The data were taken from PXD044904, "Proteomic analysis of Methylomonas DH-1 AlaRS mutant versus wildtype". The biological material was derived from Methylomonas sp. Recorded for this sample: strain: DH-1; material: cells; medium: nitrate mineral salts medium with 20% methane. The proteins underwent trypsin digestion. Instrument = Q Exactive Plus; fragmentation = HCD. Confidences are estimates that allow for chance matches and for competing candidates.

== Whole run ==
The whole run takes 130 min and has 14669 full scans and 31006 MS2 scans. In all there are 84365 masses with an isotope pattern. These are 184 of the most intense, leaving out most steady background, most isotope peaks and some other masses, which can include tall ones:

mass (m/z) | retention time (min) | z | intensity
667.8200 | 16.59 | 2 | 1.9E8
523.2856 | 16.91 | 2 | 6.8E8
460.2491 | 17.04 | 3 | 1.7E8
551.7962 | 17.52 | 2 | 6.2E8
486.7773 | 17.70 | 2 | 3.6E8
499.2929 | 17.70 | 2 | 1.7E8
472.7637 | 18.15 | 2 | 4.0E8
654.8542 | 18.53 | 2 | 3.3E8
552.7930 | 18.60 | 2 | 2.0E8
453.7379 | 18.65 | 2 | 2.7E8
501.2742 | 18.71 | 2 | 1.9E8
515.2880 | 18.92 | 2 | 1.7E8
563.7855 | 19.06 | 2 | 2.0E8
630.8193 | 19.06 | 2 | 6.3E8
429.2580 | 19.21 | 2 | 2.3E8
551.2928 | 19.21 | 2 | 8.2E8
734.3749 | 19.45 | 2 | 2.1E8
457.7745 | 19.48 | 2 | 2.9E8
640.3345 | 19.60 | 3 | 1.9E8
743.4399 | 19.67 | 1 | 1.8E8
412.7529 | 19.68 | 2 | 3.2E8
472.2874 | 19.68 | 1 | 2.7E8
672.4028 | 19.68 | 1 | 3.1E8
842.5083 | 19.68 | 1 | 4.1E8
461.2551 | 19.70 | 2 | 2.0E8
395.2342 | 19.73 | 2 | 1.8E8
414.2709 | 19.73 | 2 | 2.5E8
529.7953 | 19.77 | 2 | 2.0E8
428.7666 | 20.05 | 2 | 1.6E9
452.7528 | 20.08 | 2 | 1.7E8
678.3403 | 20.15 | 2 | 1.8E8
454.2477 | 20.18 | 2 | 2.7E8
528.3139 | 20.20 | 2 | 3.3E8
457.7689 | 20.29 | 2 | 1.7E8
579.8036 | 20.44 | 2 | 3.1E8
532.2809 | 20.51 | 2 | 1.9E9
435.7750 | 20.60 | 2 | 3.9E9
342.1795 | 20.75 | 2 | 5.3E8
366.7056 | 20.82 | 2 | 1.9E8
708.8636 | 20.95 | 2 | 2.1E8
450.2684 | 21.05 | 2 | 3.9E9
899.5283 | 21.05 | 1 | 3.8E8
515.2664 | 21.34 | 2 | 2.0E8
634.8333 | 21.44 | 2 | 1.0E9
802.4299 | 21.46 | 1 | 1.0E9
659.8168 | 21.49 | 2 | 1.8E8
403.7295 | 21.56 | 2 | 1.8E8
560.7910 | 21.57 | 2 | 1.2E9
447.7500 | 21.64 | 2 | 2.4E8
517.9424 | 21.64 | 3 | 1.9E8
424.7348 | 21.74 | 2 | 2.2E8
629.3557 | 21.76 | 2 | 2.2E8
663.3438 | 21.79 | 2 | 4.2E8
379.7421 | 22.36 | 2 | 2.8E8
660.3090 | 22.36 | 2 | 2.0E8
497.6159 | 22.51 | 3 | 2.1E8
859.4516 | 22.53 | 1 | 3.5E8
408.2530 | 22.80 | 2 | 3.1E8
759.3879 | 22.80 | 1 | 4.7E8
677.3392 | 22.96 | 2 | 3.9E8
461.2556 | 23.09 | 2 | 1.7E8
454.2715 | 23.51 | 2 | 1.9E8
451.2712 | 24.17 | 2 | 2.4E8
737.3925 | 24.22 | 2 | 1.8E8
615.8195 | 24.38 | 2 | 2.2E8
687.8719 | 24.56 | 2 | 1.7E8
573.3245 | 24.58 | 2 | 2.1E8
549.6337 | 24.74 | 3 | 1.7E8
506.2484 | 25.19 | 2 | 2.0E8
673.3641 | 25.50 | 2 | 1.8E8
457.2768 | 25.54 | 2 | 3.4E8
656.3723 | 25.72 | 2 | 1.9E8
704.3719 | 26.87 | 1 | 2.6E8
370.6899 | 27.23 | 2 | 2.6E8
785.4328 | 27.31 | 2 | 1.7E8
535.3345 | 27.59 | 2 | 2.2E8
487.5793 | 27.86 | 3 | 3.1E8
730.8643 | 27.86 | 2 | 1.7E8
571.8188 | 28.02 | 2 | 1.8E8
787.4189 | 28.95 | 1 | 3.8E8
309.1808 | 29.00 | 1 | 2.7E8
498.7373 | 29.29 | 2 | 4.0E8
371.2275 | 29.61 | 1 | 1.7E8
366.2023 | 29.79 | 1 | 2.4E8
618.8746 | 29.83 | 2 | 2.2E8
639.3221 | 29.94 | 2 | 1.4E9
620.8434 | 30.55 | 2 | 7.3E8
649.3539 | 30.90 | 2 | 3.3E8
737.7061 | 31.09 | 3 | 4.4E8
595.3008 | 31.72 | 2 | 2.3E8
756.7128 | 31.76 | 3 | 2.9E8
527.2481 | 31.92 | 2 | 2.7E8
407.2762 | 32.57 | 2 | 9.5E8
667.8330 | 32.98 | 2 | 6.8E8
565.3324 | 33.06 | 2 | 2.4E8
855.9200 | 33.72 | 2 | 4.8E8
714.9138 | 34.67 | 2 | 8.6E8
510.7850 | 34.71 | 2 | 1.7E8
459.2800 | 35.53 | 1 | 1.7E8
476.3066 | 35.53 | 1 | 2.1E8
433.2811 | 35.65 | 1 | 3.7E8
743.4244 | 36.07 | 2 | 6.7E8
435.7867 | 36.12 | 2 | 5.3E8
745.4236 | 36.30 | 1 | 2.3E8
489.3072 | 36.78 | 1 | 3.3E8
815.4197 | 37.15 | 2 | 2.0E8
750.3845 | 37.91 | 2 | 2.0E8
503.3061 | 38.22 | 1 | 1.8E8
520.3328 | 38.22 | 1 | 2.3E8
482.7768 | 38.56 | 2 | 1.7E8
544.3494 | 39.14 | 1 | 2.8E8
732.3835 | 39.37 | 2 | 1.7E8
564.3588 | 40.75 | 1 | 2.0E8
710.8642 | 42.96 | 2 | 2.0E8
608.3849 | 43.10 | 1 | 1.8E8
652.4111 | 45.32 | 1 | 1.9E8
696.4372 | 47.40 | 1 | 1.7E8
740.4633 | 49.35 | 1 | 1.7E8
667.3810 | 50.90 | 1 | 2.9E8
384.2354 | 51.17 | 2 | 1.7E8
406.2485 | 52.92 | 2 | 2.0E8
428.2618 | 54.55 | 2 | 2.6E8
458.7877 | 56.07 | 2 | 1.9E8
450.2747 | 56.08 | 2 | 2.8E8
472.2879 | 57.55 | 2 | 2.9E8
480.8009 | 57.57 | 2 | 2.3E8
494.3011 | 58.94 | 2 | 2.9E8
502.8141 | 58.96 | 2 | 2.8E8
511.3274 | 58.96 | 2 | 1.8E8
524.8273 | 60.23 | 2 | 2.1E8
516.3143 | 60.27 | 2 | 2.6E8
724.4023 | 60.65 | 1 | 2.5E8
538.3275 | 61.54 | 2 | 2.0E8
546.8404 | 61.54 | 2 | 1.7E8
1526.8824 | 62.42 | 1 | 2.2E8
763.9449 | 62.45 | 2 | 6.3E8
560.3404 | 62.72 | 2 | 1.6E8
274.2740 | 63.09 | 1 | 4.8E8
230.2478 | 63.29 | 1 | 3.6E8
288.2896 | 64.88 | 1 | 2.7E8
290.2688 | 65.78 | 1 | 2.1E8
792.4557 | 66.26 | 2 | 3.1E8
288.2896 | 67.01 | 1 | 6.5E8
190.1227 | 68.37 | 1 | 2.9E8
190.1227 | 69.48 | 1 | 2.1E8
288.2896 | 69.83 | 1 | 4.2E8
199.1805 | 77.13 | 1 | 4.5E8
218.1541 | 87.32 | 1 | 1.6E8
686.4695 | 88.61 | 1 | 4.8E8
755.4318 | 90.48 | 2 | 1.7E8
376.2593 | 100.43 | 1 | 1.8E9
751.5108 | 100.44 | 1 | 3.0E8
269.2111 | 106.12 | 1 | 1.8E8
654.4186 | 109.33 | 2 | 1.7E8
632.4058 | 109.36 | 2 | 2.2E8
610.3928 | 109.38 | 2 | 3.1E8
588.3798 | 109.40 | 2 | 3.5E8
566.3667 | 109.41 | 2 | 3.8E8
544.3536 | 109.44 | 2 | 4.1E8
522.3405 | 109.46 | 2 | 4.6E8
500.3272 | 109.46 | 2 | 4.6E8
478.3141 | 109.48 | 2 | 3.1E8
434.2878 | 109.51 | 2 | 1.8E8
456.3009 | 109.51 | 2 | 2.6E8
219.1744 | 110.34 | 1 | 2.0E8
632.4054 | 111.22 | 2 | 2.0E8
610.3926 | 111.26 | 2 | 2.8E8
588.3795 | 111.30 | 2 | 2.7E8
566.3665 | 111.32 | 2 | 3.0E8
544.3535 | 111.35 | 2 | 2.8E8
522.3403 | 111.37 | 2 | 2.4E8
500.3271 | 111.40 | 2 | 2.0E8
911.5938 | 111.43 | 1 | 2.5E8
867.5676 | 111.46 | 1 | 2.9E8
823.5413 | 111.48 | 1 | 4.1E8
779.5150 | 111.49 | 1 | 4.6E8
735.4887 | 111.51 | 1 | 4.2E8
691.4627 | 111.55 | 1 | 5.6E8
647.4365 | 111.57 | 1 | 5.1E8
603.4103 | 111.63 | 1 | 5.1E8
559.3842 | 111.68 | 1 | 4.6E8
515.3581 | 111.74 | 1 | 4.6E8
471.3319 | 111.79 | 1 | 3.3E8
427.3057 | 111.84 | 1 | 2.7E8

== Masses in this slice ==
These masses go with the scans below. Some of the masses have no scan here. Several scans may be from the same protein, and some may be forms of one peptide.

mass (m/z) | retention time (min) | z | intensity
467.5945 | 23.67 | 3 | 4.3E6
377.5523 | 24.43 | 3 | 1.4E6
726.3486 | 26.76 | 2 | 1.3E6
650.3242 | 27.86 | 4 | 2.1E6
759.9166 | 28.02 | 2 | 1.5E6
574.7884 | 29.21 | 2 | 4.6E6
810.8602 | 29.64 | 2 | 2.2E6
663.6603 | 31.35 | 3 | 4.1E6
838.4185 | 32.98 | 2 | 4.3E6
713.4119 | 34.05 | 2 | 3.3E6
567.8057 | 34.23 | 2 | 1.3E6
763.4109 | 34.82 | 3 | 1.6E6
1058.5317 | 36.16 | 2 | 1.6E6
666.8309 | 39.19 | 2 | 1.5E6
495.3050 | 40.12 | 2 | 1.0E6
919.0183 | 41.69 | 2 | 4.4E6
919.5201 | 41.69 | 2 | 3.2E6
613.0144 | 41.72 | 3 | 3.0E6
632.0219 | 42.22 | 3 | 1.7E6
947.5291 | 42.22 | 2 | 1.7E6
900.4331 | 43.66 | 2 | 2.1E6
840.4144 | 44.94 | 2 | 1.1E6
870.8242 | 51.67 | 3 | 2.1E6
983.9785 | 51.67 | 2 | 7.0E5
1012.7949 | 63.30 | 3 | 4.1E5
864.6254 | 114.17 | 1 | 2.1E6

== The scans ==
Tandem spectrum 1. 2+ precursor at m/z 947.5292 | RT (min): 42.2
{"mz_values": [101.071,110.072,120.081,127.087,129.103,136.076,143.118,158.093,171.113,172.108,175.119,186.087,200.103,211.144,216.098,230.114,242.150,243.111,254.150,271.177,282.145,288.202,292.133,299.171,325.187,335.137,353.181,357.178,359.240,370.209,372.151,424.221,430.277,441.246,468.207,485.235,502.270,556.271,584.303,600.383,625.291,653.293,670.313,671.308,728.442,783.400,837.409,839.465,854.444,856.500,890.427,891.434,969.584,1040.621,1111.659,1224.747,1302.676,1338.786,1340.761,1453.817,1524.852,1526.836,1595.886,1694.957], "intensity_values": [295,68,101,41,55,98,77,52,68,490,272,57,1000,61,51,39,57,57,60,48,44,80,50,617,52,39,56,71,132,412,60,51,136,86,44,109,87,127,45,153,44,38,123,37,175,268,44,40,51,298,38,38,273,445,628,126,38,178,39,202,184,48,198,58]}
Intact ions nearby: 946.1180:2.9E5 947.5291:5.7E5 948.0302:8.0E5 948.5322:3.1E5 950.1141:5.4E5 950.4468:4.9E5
Candidates:
* (cam)-AAVAADNLAALQQGLAAIR, more likely than not
From: Beta-ketoacyl synthase (A1356_02520, A0AA91DAJ8, Methylomonas koyamae), if the peptide is right
Matched peaks:
175.12 y1
288.20 y2
359.24 y3
430.28 y4
600.38 y6
728.44 y7
856.50 y8
969.58 y9
1040.62 y10
1111.66 y11
1224.75 y12
1338.79 y13
1453.82 y14
1524.85 y15
1595.89 y16
1694.96 y17
200.10 b2
299.17 b3
370.21 b4
441.25 b5
556.27 b6
670.31 b7
783.40 b8
854.44 b9
158.09 y1-NH3
653.29 b7-NH3
837.41 b9-NH3
101.07 a1
172.11 a2
271.18 a3
143.12 int AV-CO
171.11 int AV
186.09 int QG
242.15 int LQ
357.18 int VAAD
372.15 int AADN

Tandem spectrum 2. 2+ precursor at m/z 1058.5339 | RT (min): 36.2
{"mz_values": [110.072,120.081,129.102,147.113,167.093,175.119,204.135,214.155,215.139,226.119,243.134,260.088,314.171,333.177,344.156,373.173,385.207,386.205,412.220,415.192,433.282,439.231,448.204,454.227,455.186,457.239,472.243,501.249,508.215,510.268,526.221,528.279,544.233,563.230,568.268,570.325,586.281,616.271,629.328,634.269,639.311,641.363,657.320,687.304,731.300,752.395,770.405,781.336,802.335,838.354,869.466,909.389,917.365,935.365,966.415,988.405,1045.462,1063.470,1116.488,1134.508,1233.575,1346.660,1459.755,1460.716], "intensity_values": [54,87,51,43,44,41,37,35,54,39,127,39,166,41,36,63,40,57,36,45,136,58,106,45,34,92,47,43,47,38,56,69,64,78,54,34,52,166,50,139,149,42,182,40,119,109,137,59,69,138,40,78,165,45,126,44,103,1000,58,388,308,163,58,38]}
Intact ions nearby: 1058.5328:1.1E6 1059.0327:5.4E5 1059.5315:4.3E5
Candidates:
* IEAAGGSALIVAPGAGFADDADK, almost certain
From: Beta-ketoacyl synthase (A1356_02520, A0AA91DAJ8, Methylomonas koyamae)
Matched peaks:
147.11 y1
333.18 y3
448.20 y4
563.23 y5
634.27 y6
781.34 y7
838.35 y8
909.39 y9
966.42 y10
1063.47 y11
1134.51 y12
1233.58 y13
1346.66 y14
1459.76 y15
243.13 b2
314.17 b3
385.21 b4
586.28 b7
657.32 b8
770.41 b9
129.10 y1-H2O
1045.46 y11-H2O
1116.49 y12-H2O
568.27 b7-H2O
639.31 b8-H2O
752.40 b9-H2O
215.14 a2
629.33 a8
226.12 int APG
501.25 int PGAGFA
120.08 immonium F

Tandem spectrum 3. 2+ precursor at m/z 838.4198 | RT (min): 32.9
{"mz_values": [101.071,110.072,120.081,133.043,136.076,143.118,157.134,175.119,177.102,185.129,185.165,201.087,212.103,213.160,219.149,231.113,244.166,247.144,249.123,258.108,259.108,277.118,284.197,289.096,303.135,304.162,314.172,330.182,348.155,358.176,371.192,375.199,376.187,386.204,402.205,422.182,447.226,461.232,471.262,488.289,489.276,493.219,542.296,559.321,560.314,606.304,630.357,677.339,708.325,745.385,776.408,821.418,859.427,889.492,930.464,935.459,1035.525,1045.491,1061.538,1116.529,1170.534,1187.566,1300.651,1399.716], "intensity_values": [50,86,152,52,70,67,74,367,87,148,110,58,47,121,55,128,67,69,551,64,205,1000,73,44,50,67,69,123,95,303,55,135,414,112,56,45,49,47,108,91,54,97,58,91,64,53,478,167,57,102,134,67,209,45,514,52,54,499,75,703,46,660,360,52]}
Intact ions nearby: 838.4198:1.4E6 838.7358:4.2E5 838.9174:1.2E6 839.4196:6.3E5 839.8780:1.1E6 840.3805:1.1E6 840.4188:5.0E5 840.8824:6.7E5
Candidates:
* EFVLAADANDAALAER, almost certain
From: Beta-ketoacyl synthase (A1356_02520, A0AA91DAJ8, Methylomonas koyamae)
Matched peaks:
175.12 y1
304.16 y2
375.20 y3
559.32 y5
630.36 y6
745.39 y7
859.43 y8
930.46 y9
1045.49 y10
1116.53 y11
1187.57 y12
1300.65 y13
1399.72 y14
277.12 b2
376.19 b3
489.28 b4
560.31 b5
259.11 b2-H2O
358.18 b3-H2O
471.26 b4-H2O
542.30 b5-H2O
1170.53 b12-H2O
249.12 a2
157.13 int LA-CO
185.13 int LA
185.17 int VL-CO
201.09 int AE
213.16 int VL
219.15 int FV-CO
247.14 int FV
258.11 int AAD
284.20 int VLA
314.17 int LAE
371.19 int LAAD
120.08 immonium F

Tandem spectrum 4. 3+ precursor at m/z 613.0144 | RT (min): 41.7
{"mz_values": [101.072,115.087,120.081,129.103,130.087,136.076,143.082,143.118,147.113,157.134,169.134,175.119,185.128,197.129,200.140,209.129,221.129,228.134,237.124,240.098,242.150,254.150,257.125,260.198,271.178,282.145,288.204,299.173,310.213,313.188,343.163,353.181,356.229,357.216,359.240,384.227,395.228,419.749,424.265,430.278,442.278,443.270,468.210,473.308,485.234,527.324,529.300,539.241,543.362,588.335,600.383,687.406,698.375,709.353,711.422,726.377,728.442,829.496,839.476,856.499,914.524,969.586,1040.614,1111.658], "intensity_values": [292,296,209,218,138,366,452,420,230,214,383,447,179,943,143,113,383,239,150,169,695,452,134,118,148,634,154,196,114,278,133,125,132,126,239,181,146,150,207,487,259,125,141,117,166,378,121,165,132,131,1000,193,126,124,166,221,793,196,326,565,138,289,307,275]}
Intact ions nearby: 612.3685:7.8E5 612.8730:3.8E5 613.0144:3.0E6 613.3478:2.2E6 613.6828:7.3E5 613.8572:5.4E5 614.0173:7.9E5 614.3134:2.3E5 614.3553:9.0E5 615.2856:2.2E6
Candidates:
* AAVAADNLAALQQGLAAIR, almost certain
From: Beta-ketoacyl synthase (A1356_02520, A0AA91DAJ8, Methylomonas koyamae)
Matched peaks:
175.12 y1
288.20 y2
359.24 y3
430.28 y4
543.36 y5
600.38 y6
728.44 y7
856.50 y8
969.59 y9
1040.61 y10
1111.66 y11
143.08 b2
242.15 b3
313.19 b4
384.23 b5
726.38 b8
271.18 y2-NH3
711.42 y7-NH3
839.48 y8-NH3
709.35 b8-NH3
115.09 a2
356.23 a5
157.13 int LA-CO
185.13 int LA
200.14 int NL-CO
228.13 int NL
257.13 int QQ
299.17 int NLA
343.16 int DNL
101.07 immonium Q

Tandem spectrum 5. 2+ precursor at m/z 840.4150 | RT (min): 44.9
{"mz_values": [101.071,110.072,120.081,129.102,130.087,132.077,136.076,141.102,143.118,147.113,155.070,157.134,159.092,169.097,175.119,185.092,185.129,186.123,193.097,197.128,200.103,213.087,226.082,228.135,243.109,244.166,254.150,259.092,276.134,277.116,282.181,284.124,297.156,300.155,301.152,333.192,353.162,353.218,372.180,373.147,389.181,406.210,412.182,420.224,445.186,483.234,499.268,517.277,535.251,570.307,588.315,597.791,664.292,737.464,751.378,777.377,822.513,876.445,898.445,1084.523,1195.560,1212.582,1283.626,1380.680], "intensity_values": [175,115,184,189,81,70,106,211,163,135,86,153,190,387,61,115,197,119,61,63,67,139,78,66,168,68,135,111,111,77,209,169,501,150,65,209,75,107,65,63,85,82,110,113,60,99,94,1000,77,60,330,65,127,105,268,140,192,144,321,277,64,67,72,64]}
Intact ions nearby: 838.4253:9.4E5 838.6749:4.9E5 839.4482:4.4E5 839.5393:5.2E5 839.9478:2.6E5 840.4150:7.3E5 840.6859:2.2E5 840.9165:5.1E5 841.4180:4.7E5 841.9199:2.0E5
Candidates:
* LADPAQWFYAPSWK, almost certain
From: Beta-ketoacyl synthase (A1356_02520, A0AA91DAJ8, Methylomonas koyamae)
Matched peaks:
147.11 y1
333.19 y2
420.22 y3
517.28 y4
588.32 y5
751.38 y6
898.45 y7
1084.52 y8
1212.58 y9
1283.63 y10
1380.68 y11
185.13 b2
300.16 b3
129.10 y1-H2O
130.09 y1-NH3
499.27 y4-H2O
570.31 y5-H2O
1195.56 y9-NH3
597.79 y9-H2O++
157.13 a2
141.10 int PA-CO
169.10 int PA
185.09 int PS
200.10 int AQ
213.09 int DP
284.12 int ADP
297.16 int PAQ
412.18 int DPAQ
483.23 int PAQW
101.07 immonium Q
120.08 immonium F
136.08 immonium Y
159.09 immonium W

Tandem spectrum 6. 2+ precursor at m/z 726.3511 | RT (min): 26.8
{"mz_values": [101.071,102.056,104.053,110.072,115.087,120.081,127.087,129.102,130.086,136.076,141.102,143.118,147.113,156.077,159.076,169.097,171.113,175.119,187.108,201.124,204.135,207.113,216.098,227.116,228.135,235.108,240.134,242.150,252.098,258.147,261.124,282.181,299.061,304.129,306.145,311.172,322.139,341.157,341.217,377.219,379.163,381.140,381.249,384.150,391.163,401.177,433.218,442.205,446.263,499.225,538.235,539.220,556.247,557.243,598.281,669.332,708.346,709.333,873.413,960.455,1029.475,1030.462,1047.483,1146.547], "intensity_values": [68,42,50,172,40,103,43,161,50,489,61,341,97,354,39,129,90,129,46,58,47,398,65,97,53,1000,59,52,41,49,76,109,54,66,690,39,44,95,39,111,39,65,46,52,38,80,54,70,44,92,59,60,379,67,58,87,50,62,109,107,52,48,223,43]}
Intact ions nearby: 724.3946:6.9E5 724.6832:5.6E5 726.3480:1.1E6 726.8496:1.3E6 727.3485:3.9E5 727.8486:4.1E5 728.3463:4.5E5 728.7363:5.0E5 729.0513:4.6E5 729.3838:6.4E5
Candidates:
* YAAVSSFGIGGTNAH, almost certain
From: Beta-ketoacyl synthase (A1356_02520, A0AA91DAJ8, Methylomonas koyamae)
Matched peaks:
156.08 y1
227.12 y2
341.16 y3
442.21 y4
499.23 y5
556.25 y6
669.33 y7
873.41 y9
960.46 y10
1047.48 y11
1146.55 y12
235.11 b2
306.15 b3
538.24 y6-H2O
539.22 y6-NH3
709.33 y8-NH3
1029.48 y11-H2O
1030.46 y11-NH3
207.11 a2
143.12 int AV-CO
159.08 int GT
169.10 int VS-H2O
171.11 int AV
187.11 int VS
216.10 int TN
228.14 int GIG
240.13 int AVS-H2O
242.15 int AAV
258.15 int AVS
304.13 int SSF-H2O
322.14 int SSF
379.16 int SSFG
110.07 immonium H
120.08 immonium F
136.08 immonium Y

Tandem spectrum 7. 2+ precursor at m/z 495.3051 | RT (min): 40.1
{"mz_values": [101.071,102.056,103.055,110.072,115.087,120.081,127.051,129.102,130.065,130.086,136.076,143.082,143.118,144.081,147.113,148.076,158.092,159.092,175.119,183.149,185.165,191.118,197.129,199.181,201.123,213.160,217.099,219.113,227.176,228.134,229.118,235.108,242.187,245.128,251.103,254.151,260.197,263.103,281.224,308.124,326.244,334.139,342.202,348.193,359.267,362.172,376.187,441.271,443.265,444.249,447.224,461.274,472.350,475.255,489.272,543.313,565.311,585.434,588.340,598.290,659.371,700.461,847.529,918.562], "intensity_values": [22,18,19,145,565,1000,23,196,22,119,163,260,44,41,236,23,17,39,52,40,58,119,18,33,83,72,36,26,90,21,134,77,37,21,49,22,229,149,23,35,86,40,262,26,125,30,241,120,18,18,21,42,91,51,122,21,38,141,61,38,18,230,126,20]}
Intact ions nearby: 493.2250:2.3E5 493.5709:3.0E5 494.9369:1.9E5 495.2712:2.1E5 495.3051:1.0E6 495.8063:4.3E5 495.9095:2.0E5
Candidates:
* AAFDLLVLK, almost certain
From: RNA polymerase sigma factor (A1356_00460, A0A291IIU6, Methylomonas koyamae)
Matched peaks:
147.11 y1
260.20 y2
359.27 y3
472.35 y4
585.43 y5
700.46 y6
847.53 y7
918.56 y8
143.08 b2
129.10 y1-H2O
130.09 y1-NH3
242.19 y2-H2O
115.09 a2
185.17 int LV-CO
191.12 int AF-CO
199.18 int LL-CO
201.12 int DL-CO
213.16 int LV
219.11 int AF
227.18 int LL
229.12 int DL
235.11 int FD-CO
263.10 int FD
326.24 int LLV
334.14 int AFD
342.20 int DLL
376.19 int FDL
441.27 int DLLV
447.22 int AFDL
489.27 int FDLL
120.08 immonium F

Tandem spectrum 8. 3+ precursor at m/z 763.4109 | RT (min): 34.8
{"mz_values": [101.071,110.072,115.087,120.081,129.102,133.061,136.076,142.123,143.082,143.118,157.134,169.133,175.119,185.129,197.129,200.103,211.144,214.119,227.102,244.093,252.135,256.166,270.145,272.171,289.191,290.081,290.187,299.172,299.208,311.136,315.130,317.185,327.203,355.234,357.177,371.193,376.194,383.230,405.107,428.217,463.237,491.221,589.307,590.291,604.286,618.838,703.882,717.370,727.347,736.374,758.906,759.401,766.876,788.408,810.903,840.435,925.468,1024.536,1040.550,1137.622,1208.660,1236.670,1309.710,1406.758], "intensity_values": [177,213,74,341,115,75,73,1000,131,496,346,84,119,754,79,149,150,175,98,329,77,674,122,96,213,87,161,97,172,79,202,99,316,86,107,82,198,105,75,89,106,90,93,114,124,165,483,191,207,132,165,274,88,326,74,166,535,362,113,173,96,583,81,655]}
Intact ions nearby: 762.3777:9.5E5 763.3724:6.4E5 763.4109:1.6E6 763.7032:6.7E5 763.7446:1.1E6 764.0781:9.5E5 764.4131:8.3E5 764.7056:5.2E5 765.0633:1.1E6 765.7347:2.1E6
Candidates:
* LAAALDQAQPTAIVHALC(cam)ATPR, almost certain
From: Beta-ketoacyl synthase (A1356_02520, A0AA91DAJ8, Methylomonas koyamae)
Matched peaks:
175.12 y1
272.17 y2
604.29 y5
717.37 y6
788.41 y7
925.47 y8
463.24 y8++
1024.54 y9
1137.62 y10
1208.66 y11
1309.71 y12
1406.76 y13
703.88 y13++
185.13 b2
256.17 b3
327.20 b4
214.12 y4-NH3++
758.91 y14-H2O++
759.40 y14-NH3++
157.13 a2
299.21 a4
115.09 int AA-CO
143.08 int AA
200.10 int QA
244.09 int DQ
252.14 int PTA-H2O
270.15 int PTA
315.13 int DQA
357.18 int LDQ
371.19 int AALD
383.23 int PTAI
428.22 int ALDQ
101.07 immonium Q
110.07 immonium H

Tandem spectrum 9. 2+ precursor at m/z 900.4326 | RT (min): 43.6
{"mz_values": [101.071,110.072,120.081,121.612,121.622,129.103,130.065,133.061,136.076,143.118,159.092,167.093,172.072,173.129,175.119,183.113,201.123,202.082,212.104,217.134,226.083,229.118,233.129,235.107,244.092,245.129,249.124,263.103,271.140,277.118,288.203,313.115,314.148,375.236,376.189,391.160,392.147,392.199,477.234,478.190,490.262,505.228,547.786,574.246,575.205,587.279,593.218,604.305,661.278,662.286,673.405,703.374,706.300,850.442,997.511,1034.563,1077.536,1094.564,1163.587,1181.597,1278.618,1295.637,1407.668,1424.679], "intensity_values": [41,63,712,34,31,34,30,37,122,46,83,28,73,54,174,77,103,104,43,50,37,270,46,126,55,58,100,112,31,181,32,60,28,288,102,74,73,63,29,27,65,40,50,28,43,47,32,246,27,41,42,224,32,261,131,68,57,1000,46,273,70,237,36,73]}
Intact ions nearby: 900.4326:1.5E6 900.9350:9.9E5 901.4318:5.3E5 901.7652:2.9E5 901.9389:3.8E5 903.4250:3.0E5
Candidates:
* IDFENSPFFVNDSLR, almost certain
From: Beta-ketoacyl synthase (A1356_02520, A0AA91DAJ8, Methylomonas koyamae)
Matched peaks:
175.12 y1
288.20 y2
375.24 y3
490.26 y4
604.31 y5
703.37 y6
850.44 y7
997.51 y8
1094.56 y9
547.79 y9++
1181.60 y10
1295.64 y11
1424.68 y12
229.12 b2
376.19 b3
505.23 b4
706.30 b6
587.28 y5-NH3
1077.54 y9-NH3
1163.59 y10-H2O
1278.62 y11-NH3
201.12 a2
477.23 a4
202.08 int NS
217.13 int PF-CO
226.08 int EN-H2O
235.11 int DF-CO
244.09 int EN
245.13 int PF
249.12 int FE-CO
263.10 int DF
277.12 int FE
391.16 int FEN
392.15 int DFE
392.20 int PFF
478.19 int FENS
120.08 immonium F

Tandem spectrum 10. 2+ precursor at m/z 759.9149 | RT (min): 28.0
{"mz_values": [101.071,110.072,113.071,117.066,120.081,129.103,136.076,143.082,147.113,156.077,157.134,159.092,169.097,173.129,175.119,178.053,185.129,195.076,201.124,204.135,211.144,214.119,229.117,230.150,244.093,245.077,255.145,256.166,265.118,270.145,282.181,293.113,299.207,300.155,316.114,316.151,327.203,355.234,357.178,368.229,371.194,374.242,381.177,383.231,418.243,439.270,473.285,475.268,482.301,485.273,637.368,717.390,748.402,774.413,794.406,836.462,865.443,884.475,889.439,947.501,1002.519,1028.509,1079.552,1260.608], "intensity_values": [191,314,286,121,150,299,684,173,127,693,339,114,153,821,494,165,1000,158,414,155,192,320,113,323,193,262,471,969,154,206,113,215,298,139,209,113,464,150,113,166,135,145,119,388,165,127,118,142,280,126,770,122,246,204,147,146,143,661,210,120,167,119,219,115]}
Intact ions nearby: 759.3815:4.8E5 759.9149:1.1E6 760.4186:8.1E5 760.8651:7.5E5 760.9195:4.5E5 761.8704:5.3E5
Relative to scan 8, the neutral mass is about 769.40 Da lighter. Recurring here: that scan's b2, b3 and b4. Moved by the same mass: that scan's y8 to 156.08 (y1 here), y9 to 255.15 (y2 here), y10 to 368.23 (y3 here), y11 to 439.27 (y4 here), y13 to 637.37 (y6 here).
Candidates:
* LAAALDQAQPTAIVH, almost certain
From: Beta-ketoacyl synthase (A1356_02520, A0AA91DAJ8, Methylomonas koyamae)
Matched peaks:
156.08 y1
255.15 y2
368.23 y3
439.27 y4
637.37 y6
836.46 y8
1079.55 y10
185.13 b2
256.17 b3
327.20 b4
748.40 y7-NH3
947.50 y9-NH3
865.44 b9-NH3
157.13 a2
299.21 a4
214.12 int AAA
270.15 int PTA
300.16 int ALD
357.18 int LDQ
371.19 int AALD
383.23 int PTAI
482.30 int PTAIV
101.07 immonium Q
110.07 immonium H

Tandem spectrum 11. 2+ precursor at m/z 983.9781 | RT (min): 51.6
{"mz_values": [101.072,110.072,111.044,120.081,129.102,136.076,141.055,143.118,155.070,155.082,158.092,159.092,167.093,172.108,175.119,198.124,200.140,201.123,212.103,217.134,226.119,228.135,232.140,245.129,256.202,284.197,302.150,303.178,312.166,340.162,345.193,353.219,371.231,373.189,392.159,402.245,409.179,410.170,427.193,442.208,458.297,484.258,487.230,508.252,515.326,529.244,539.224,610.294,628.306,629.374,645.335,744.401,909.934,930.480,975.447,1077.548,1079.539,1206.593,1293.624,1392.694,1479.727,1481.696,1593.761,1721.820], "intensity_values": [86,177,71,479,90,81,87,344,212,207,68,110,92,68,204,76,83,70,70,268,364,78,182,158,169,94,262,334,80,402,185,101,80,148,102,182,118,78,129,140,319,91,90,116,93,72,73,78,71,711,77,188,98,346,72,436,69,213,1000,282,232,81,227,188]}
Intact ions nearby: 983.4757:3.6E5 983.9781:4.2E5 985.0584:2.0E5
Candidates:
* FPGANSVSEFWDNLVAGR selected as M+1, almost certain
From: Beta-ketoacyl synthase (A1356_02520, A0AA91DAJ8, Methylomonas koyamae)
Matched peaks:
175.12 y1
232.14 y2
303.18 y3
402.25 y4
515.33 y5
629.37 y6
744.40 y7
930.48 y8
1077.55 y9
1206.59 y10
1293.62 y11
1392.69 y12
1479.73 y13
1593.76 y14
1721.82 y16
245.13 b2
302.15 b3
373.19 b4
487.23 b5
158.09 y1-NH3
217.13 a2
345.19 a4
155.08 int PG
200.14 int NL-CO
226.12 int PGA
228.14 int NL
284.20 int LVA
340.16 int PGAN
427.19 int PGANS
529.24 int WDNL
120.08 immonium F
159.09 immonium W

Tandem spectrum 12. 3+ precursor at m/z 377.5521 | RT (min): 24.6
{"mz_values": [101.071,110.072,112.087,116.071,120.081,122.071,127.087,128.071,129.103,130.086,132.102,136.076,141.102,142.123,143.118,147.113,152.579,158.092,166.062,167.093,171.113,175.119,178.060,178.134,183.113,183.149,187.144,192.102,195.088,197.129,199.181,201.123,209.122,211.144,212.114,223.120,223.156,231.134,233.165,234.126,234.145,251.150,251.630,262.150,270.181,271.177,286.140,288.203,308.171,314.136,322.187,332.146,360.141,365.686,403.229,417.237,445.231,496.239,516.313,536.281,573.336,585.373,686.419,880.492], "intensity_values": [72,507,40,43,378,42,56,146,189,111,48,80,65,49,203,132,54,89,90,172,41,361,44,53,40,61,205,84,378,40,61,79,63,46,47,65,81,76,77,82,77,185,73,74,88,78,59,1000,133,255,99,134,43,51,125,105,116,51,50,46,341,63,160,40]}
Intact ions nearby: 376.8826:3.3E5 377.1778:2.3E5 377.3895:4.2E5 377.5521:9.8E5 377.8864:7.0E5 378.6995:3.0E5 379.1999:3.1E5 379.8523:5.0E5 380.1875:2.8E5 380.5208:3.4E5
Candidates:
* LHGHLGLDLR, almost certain
From: Beta-ketoacyl synthase (A1356_02520, A0AA91DAJ8, Methylomonas koyamae)
Matched peaks:
175.12 y1
288.20 y2
403.23 y3
516.31 y4
573.34 y5
686.42 y6
880.49 y8
251.15 b2
308.17 b3
445.23 b4
223.12 b4++
158.09 y1-NH3
271.18 y2-NH3
223.16 a2
417.24 a4
143.12 int LG-CO
167.09 int HG-CO
171.11 int LG
195.09 int HG
286.14 int GLD
332.15 int HGH
110.07 immonium H
112.09 immonium R-NH3

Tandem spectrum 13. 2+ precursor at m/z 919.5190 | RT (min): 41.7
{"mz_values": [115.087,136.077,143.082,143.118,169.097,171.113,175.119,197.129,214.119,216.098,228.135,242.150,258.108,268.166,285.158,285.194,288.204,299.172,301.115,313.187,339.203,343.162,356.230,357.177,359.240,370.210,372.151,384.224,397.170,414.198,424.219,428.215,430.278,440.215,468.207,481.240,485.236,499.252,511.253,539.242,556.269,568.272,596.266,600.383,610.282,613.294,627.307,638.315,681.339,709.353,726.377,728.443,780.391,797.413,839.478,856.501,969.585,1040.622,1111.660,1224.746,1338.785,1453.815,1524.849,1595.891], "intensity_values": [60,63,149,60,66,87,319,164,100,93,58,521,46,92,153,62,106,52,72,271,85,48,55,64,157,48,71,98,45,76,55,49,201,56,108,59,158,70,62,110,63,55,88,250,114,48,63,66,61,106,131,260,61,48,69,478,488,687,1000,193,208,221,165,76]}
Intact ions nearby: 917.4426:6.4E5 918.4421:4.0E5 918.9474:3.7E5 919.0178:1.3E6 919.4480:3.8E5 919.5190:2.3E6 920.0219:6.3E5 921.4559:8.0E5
Candidates:
* AAVAADNLAALQQGLAAIR selected as M+1, almost certain
From: Beta-ketoacyl synthase (A1356_02520, A0AA91DAJ8, Methylomonas koyamae)
Matched peaks:
175.12 y1
288.20 y2
359.24 y3
430.28 y4
600.38 y6
728.44 y7
856.50 y8
969.59 y9
1040.62 y10
1111.66 y11
1224.75 y12
1338.79 y13
1453.82 y14
1524.85 y15
1595.89 y16
143.08 b2
242.15 b3
313.19 b4
384.22 b5
499.25 b6
613.29 b7
726.38 b8
797.41 b9
839.48 y8-NH3
481.24 b6-H2O
596.27 b7-NH3
709.35 b8-NH3
780.39 b9-NH3
115.09 a2
285.19 a4
356.23 a5
143.12 int AV-CO
171.11 int AV
228.14 int NL
258.11 int AAD
299.17 int NLA
301.12 int ADN
343.16 int DNL
357.18 int VAAD
370.21 int LQQ
372.15 int AADN
414.20 int ADNL

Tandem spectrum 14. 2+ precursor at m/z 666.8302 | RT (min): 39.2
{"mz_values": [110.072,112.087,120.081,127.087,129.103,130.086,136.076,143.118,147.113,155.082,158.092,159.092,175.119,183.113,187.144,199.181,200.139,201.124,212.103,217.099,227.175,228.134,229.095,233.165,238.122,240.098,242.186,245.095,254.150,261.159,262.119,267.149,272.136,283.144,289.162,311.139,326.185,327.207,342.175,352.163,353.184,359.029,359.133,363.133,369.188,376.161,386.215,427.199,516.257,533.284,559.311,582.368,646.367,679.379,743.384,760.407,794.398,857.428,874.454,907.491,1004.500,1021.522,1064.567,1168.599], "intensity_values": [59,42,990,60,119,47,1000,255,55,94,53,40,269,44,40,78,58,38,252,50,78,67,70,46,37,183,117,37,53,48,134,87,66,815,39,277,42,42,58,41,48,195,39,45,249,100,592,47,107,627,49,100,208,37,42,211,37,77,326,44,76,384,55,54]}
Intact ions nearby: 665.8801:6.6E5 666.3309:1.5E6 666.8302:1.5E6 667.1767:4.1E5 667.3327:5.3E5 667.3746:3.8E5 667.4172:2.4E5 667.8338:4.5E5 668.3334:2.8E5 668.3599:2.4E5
Candidates:
* YFFNNIFPNR selected as M+1, almost certain
From: Beta-ketoacyl synthase (A1356_02520, A0AA91DAJ8, Methylomonas koyamae)
Matched peaks:
175.12 y1
289.16 y2
386.22 y3
533.28 y4
646.37 y5
760.41 y6
874.45 y7
1021.52 y8
1168.60 y9
311.14 b2
158.09 y1-NH3
272.14 y2-NH3
369.19 y3-NH3
516.26 y4-NH3
743.38 y6-NH3
857.43 y7-NH3
1004.50 y8-NH3
283.14 a2
200.14 int NI-CO
212.10 int PN
228.13 int NI
229.10 int NN
233.17 int IF-CO
261.16 int IF
262.12 int FN
342.18 int NNI
376.16 int FNN
112.09 immonium R-NH3
120.08 immonium F
136.08 immonium Y

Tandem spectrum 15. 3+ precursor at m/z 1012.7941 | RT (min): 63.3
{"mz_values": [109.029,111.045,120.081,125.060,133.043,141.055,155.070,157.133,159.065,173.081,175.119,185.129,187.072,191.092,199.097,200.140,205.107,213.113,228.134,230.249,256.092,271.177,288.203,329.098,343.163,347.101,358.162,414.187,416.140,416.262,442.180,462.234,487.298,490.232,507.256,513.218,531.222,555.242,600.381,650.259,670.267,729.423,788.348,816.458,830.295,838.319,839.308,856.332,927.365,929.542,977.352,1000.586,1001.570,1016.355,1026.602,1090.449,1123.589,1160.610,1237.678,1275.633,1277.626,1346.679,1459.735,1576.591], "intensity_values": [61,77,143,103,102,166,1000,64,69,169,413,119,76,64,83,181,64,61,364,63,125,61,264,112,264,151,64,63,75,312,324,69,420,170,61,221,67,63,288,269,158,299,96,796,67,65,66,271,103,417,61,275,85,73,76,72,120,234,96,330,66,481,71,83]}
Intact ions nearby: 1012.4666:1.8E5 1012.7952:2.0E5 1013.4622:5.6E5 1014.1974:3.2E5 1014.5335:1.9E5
Candidates:
* NLDFC(cam)PDDLNDADAIADC(cam)ALSELAQLR selected as M+1, highly likely
* NLDFC(cam)PDDLN(deam)DADAIADC(cam)ALSELAQLR, less likely
Either deamidation, or the instrument picked a heavier isotope.
From: Beta-ketoacyl synthase (A1356_02520, A0AA91DAJ8, Methylomonas koyamae)
Matched peaks, assuming the first:
175.12 y1
288.20 y2
416.26 y3
487.30 y4
600.38 y5
729.42 y6
816.46 y7
929.54 y8
1000.59 y9
1160.61 y10
1275.63 y11
1346.68 y12
228.13 b2
343.16 b3
490.23 b4
650.26 b5
1090.45 b9
271.18 y2-NH3
200.14 a2
462.23 a4
157.13 int AI-CO
185.13 int AI
187.07 int DA
347.10 int ADC(cam)
416.14 int NDAD
555.24 int PDDLN
670.27 int PDDLND
120.08 immonium F
133.04 immonium C(cam)

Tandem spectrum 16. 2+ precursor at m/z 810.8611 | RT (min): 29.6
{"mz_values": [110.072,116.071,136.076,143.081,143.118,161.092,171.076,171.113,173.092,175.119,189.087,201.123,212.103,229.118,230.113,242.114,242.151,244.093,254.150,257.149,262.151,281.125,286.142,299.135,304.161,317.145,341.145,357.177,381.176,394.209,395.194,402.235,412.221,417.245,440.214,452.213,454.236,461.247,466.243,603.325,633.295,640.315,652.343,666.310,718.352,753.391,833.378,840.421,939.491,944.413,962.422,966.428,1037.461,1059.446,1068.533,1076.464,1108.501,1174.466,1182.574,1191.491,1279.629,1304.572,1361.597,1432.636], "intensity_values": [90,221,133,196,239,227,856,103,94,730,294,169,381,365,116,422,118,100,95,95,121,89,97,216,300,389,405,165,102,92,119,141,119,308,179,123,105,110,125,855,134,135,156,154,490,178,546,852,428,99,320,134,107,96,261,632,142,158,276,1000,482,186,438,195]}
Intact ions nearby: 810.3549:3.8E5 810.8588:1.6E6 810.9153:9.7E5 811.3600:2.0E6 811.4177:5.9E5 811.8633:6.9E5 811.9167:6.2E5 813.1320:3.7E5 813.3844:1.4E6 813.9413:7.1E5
Candidates:
* STAGLDNEDDWLER, almost certain
From: Beta-ketoacyl synthase (A1356_02520, A0AA91DAJ8, Methylomonas koyamae)
Matched peaks:
175.12 y1
304.16 y2
417.25 y3
603.33 y4
718.35 y5
833.38 y6
962.42 y7
1076.46 y8
1191.49 y9
1304.57 y10
1361.60 y11
1432.64 y12
189.09 b2
317.15 b4
944.41 y7-H2O
1059.45 y8-NH3
1174.47 y9-NH3
171.08 b2-H2O
242.11 b3-H2O
299.14 b4-H2O
412.22 b5-H2O
161.09 a2
143.12 int GL-CO
171.11 int GL
173.09 int TA
201.12 int LD-CO
212.10 int TAG-H2O
229.12 int LD
230.11 int TAG
242.15 int AGL
244.09 int NE
286.14 int GLD
357.18 int AGLD

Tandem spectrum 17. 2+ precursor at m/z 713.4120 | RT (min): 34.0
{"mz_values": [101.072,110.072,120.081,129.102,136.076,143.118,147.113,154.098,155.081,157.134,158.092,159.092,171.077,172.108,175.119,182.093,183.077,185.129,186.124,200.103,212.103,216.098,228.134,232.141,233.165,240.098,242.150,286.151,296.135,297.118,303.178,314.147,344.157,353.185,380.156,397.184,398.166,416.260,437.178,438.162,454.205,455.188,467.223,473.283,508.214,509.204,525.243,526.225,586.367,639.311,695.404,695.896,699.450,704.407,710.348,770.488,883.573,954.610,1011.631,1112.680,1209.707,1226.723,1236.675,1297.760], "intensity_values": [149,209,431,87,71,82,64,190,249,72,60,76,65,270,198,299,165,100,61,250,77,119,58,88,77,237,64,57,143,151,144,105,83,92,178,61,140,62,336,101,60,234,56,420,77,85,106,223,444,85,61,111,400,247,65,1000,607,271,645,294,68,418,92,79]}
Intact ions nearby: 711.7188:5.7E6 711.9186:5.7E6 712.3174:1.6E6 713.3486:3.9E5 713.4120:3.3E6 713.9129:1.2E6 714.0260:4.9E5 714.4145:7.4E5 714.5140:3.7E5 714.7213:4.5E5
Candidates:
* QANTGAIAIIGLAGR, almost certain
From: Beta-ketoacyl synthase (A1356_02520, A0AA91DAJ8, Methylomonas koyamae)
Matched peaks:
175.12 y1
232.14 y2
303.18 y3
416.26 y4
473.28 y5
586.37 y6
699.45 y7
770.49 y8
883.57 y9
954.61 y10
1011.63 y11
1112.68 y12
1226.72 y13
1297.76 y14
200.10 b2
314.15 b3
158.09 y1-NH3
1209.71 y13-NH3
182.09 b2-H2O
183.08 b2-NH3
296.14 b3-H2O
297.12 b3-NH3
397.18 b4-H2O
398.17 b4-NH3
454.21 b5-H2O
455.19 b5-NH3
525.24 b6-H2O
526.23 b6-NH3
639.31 b7-NH3
710.35 b8-NH3
101.07 a1
172.11 a2
286.15 a3
704.41 prec-H2O++
157.13 int AI-CO
185.13 int AI
216.10 int NT
242.15 int GAI
344.16 int ANTG

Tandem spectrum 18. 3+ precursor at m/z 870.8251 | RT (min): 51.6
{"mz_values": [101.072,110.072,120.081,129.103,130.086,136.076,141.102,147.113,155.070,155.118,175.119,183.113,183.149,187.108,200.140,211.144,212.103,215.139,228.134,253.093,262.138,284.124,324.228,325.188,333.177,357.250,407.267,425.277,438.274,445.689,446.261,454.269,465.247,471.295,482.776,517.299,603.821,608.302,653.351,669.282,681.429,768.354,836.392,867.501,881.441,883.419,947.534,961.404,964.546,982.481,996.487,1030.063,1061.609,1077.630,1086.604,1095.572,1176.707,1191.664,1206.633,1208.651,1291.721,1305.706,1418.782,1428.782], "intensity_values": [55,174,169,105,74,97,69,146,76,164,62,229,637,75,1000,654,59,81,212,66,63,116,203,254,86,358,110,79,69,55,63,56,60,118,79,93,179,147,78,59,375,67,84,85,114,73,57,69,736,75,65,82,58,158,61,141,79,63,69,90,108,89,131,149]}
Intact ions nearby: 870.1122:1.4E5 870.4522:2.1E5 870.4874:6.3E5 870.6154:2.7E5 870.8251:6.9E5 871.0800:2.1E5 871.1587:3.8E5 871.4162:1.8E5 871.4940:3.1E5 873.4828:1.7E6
Candidates:
* NLPLLTLSSEIHDVLPGEPLNPLK selected as M+1, almost certain
From: Beta-ketoacyl synthase (A1356_02520, A0AA91DAJ8, Methylomonas koyamae)
Matched peaks:
147.11 y1
357.25 y3
471.30 y4
681.43 y6
867.50 y8
964.55 y9
482.78 y9++
1077.63 y10
1176.71 y11
1291.72 y12
1428.78 y13
1030.06 y19++
1086.60 y20++
1191.66 y22++
228.13 b2
325.19 b3
438.27 b4
129.10 y1-H2O
130.09 y1-NH3
454.27 y4-NH3
947.53 y9-NH3
200.14 a2
183.15 int LP-CO
211.14 int LP
212.10 int NP
215.14 int LT
253.09 int HD
284.12 int PGE
324.23 int LPL
425.28 int PLLT
465.25 int IHDV
608.30 int PGEPLN
110.07 immonium H

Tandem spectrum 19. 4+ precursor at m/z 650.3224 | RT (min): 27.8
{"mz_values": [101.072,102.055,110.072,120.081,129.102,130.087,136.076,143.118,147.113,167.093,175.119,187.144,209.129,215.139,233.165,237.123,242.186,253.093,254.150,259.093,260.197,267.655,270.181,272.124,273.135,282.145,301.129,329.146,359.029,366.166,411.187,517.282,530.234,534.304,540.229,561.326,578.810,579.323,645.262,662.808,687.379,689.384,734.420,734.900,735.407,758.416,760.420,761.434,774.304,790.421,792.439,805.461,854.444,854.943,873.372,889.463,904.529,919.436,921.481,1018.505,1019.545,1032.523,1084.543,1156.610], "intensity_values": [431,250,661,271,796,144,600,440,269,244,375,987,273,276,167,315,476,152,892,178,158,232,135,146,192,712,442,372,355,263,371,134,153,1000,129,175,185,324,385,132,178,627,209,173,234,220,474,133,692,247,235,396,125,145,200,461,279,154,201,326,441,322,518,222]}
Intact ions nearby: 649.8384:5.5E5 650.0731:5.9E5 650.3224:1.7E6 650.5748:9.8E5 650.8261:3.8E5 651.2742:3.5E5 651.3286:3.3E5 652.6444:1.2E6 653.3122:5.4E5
Candidates:
* HYTQDEVQQGIAAHDVASIPYVR selected as M+1, highly likely
* HYTQDEVQQ(deam)GIAAHDVASIPYVR, less likely
* HYTQDEVQ(deam)QGIAAHDVASIPYVR, less likely
Either deamidation, or the instrument picked a heavier isotope.
From: Beta-ketoacyl synthase (A1356_02520, A0AA91DAJ8, Methylomonas koyamae)
Matched peaks, assuming the first:
175.12 y1
534.30 y4
267.66 y4++
734.42 y6
805.46 y7
904.53 y8
1019.55 y9
1156.61 y10
578.81 y10++
734.90 y14++
301.13 b2
530.23 b4
645.26 b5
774.30 b6
873.37 b7
517.28 y4-NH3
790.42 y15-NH3++
854.44 y16-NH3++
273.14 a2
101.07 immonium Q
102.06 immonium E
110.07 immonium H
136.08 immonium Y
735.41 y14++ 13C
854.94 y16-NH3++ 13C

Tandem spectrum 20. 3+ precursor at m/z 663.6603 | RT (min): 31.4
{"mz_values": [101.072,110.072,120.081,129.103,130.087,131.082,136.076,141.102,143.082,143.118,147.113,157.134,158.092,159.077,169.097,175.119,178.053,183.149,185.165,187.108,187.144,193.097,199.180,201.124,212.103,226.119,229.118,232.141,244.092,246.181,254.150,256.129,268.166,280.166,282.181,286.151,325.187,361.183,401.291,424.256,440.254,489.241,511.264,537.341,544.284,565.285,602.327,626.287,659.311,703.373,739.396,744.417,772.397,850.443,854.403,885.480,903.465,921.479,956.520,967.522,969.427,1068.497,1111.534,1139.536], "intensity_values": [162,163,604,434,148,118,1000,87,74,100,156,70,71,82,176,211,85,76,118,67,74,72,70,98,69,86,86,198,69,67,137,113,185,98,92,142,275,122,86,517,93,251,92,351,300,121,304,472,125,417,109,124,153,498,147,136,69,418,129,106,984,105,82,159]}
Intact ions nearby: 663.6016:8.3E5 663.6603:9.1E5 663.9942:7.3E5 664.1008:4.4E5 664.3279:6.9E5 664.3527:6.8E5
Candidates:
* REPGADLDDVAFTLQEGR, almost certain
From: Beta-ketoacyl synthase (A1356_02520, A0AA91DAJ8, Methylomonas koyamae)
Matched peaks:
175.12 y1
232.14 y2
361.18 y3
489.24 y4
602.33 y5
703.37 y6
850.44 y7
921.48 y8
286.15 b2
511.26 b5
626.29 b6
854.40 b8
969.43 b9
1068.50 b10
1139.54 b11
158.09 y1-NH3
903.47 y8-H2O
212.10 b4-NH3++
1111.53 a11
201.12 int DL-CO
226.12 int PGA
229.12 int DL
244.09 int GAD
101.07 immonium Q
120.08 immonium F

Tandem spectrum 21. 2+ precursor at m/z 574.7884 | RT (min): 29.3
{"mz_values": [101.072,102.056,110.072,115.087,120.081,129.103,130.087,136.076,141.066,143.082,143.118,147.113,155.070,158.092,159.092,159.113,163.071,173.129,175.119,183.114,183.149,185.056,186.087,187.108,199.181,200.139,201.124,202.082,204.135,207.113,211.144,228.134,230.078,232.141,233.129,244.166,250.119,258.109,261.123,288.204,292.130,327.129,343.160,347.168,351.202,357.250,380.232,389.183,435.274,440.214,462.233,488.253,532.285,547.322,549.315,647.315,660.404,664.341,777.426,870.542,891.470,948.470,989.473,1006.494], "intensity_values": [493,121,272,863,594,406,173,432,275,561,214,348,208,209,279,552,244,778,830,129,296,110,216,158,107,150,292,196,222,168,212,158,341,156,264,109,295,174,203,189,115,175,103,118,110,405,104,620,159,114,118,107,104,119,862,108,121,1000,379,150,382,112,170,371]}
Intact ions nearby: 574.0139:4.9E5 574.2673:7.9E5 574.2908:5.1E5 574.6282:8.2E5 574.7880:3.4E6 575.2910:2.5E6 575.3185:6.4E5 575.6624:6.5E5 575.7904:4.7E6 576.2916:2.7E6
Candidates:
* AADNLDNFLR, almost certain
From: Beta-ketoacyl synthase (A1356_02520, A0AA91DAJ8, Methylomonas koyamae)
Matched peaks:
175.12 y1
288.20 y2
435.27 y3
549.32 y4
664.34 y5
777.43 y6
891.47 y7
1006.49 y8
143.08 b2
258.11 b3
158.09 y1-NH3
532.29 y4-NH3
647.32 y5-NH3
989.47 y8-NH3
115.09 a2
343.16 int DNL
120.08 immonium F

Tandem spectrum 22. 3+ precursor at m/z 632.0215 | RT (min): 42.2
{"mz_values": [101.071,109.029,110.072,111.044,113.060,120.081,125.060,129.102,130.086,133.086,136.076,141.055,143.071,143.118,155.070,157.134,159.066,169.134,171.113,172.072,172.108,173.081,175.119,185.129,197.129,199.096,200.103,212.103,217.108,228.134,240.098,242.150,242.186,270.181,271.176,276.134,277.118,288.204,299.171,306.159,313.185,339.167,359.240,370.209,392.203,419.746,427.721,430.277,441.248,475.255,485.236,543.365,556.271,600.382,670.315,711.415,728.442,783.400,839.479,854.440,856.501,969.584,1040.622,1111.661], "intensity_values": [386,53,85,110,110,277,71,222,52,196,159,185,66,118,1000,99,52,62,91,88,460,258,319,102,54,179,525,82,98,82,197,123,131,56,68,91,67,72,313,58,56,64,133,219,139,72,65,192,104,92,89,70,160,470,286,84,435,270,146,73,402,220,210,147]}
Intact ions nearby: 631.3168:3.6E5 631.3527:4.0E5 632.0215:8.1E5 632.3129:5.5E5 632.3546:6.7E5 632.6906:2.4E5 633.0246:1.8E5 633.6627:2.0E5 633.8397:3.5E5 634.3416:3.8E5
Against scan 4, the neutral mass is about 57.02 Da heavier. Recurring here: scan 4's y4, y5, y6, y7, y8, y9, y10 and y11. Moved by the same mass: scan 4's b2 to 200.10, b3 to 299.17, b4 to 370.21, b5 to 441.25, b8 to 783.40.
Candidates:
* (cam)-AAVAADNLAALQQGLAAIR, more likely than not
From: Beta-ketoacyl synthase (A1356_02520, A0AA91DAJ8, Methylomonas koyamae), if the peptide is right
Matched peaks:
175.12 y1
288.20 y2
359.24 y3
430.28 y4
543.37 y5
600.38 y6
728.44 y7
856.50 y8
969.58 y9
1040.62 y10
1111.66 y11
200.10 b2
299.17 b3
370.21 b4
441.25 b5
556.27 b6
670.32 b7
783.40 b8
854.44 b9
711.42 y7-NH3
839.48 y8-NH3
101.07 a1
172.11 a2
271.18 a3
143.12 int AV-CO
157.13 int LA-CO
171.11 int AV
185.13 int LA
228.13 int NL
242.15 int LQ
313.19 int ALQ

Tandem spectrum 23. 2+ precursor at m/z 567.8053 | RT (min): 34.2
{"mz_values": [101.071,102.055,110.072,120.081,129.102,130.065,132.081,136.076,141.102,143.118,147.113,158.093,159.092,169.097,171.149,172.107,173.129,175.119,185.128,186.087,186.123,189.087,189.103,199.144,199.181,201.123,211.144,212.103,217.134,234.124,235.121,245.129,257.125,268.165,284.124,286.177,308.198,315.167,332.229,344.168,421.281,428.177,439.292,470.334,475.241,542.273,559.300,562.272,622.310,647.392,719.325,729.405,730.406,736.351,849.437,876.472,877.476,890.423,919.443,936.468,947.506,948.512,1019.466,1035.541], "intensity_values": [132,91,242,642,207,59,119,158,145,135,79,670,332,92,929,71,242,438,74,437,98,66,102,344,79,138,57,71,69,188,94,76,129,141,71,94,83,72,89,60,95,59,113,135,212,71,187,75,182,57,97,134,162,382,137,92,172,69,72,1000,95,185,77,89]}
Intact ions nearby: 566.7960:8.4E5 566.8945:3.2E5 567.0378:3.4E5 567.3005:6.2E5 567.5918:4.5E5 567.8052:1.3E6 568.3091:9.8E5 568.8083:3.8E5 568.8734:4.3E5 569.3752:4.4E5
Candidates:
* VVSLNFGGWR, almost certain
From: a variant or close relative of Beta-ketoacyl synthase (A1356_02520, A0AA91DAJ8, Methylomonas koyamae)
Matched peaks:
175.12 y1
475.24 y4
622.31 y5
736.35 y6
849.44 y7
936.47 y8
1035.54 y9
199.14 b2
286.18 b3
158.09 y1-NH3
344.17 y2-NH3
719.33 y6-NH3
919.44 y8-NH3
268.17 b3-H2O
171.15 a2
173.13 int SL-CO
201.12 int SL
315.17 int SLN
120.08 immonium F
159.09 immonium W

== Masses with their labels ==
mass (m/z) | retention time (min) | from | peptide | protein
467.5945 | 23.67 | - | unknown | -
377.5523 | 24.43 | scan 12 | LHGHLGLDLR | Beta-ketoacyl synthase (A0AA91DAJ8)
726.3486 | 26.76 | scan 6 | YAAVSSFGIGGTNAH | Beta-ketoacyl synthase (A0AA91DAJ8)
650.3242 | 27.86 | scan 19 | HYTQDEVQQGIAAHDVASIPYVR selected as M+1 | Beta-ketoacyl synthase (A0AA91DAJ8)
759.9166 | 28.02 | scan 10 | LAAALDQAQPTAIVH | Beta-ketoacyl synthase (A0AA91DAJ8)
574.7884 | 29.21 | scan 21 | AADNLDNFLR | Beta-ketoacyl synthase (A0AA91DAJ8)
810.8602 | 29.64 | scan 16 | STAGLDNEDDWLER | Beta-ketoacyl synthase (A0AA91DAJ8)
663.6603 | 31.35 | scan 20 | REPGADLDDVAFTLQEGR | Beta-ketoacyl synthase (A0AA91DAJ8)
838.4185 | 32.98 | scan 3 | EFVLAADANDAALAER | Beta-ketoacyl synthase (A0AA91DAJ8)
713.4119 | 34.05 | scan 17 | QANTGAIAIIGLAGR | Beta-ketoacyl synthase (A0AA91DAJ8)
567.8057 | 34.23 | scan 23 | VVSLNFGGWR | a variant or close relative of Beta-ketoacyl synthase (A0AA91DAJ8)
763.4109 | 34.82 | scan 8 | LAAALDQAQPTAIVHALC(cam)ATPR | Beta-ketoacyl synthase (A0AA91DAJ8)
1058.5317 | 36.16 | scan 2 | IEAAGGSALIVAPGAGFADDADK | Beta-ketoacyl synthase (A0AA91DAJ8)
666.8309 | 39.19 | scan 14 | YFFNNIFPNR selected as M+1 | Beta-ketoacyl synthase (A0AA91DAJ8)
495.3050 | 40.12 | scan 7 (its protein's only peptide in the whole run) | AAFDLLVLK | RNA polymerase sigma factor (A0A291IIU6) (rests on one peptide)
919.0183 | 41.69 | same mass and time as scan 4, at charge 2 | AAVAADNLAALQQGLAAIR | Beta-ketoacyl synthase (A0AA91DAJ8)
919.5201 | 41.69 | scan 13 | AAVAADNLAALQQGLAAIR selected as M+1 | Beta-ketoacyl synthase (A0AA91DAJ8)
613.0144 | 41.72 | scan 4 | AAVAADNLAALQQGLAAIR | Beta-ketoacyl synthase (A0AA91DAJ8)
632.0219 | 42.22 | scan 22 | (cam)-AAVAADNLAALQQGLAAIR (uncertain) | Beta-ketoacyl synthase (A0AA91DAJ8), if the peptide is right
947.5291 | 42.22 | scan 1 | (cam)-AAVAADNLAALQQGLAAIR (uncertain) | Beta-ketoacyl synthase (A0AA91DAJ8), if the peptide is right
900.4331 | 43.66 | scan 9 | IDFENSPFFVNDSLR | Beta-ketoacyl synthase (A0AA91DAJ8)
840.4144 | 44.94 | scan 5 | LADPAQWFYAPSWK | Beta-ketoacyl synthase (A0AA91DAJ8)
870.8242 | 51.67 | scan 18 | NLPLLTLSSEIHDVLPGEPLNPLK selected as M+1 | Beta-ketoacyl synthase (A0AA91DAJ8)
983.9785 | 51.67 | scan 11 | FPGANSVSEFWDNLVAGR selected as M+1 | Beta-ketoacyl synthase (A0AA91DAJ8)
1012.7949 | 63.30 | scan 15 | NLDFC(cam)PDDLNDADAIADC(cam)ALSELAQLR selected as M+1 | Beta-ketoacyl synthase (A0AA91DAJ8)
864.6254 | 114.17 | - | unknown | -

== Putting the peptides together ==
- Scans 2, 3, 4, 5, 6, 8, 9, 10, 11, 12, 13, 14, 15, 16, 17, 18, 19, 20, 21 and 23: 19 peptides of Beta-ketoacyl synthase (A1356_02520, A0AA91DAJ8, Methylomonas koyamae) or of its close relatives. Scans 1 and 22 may belong here too.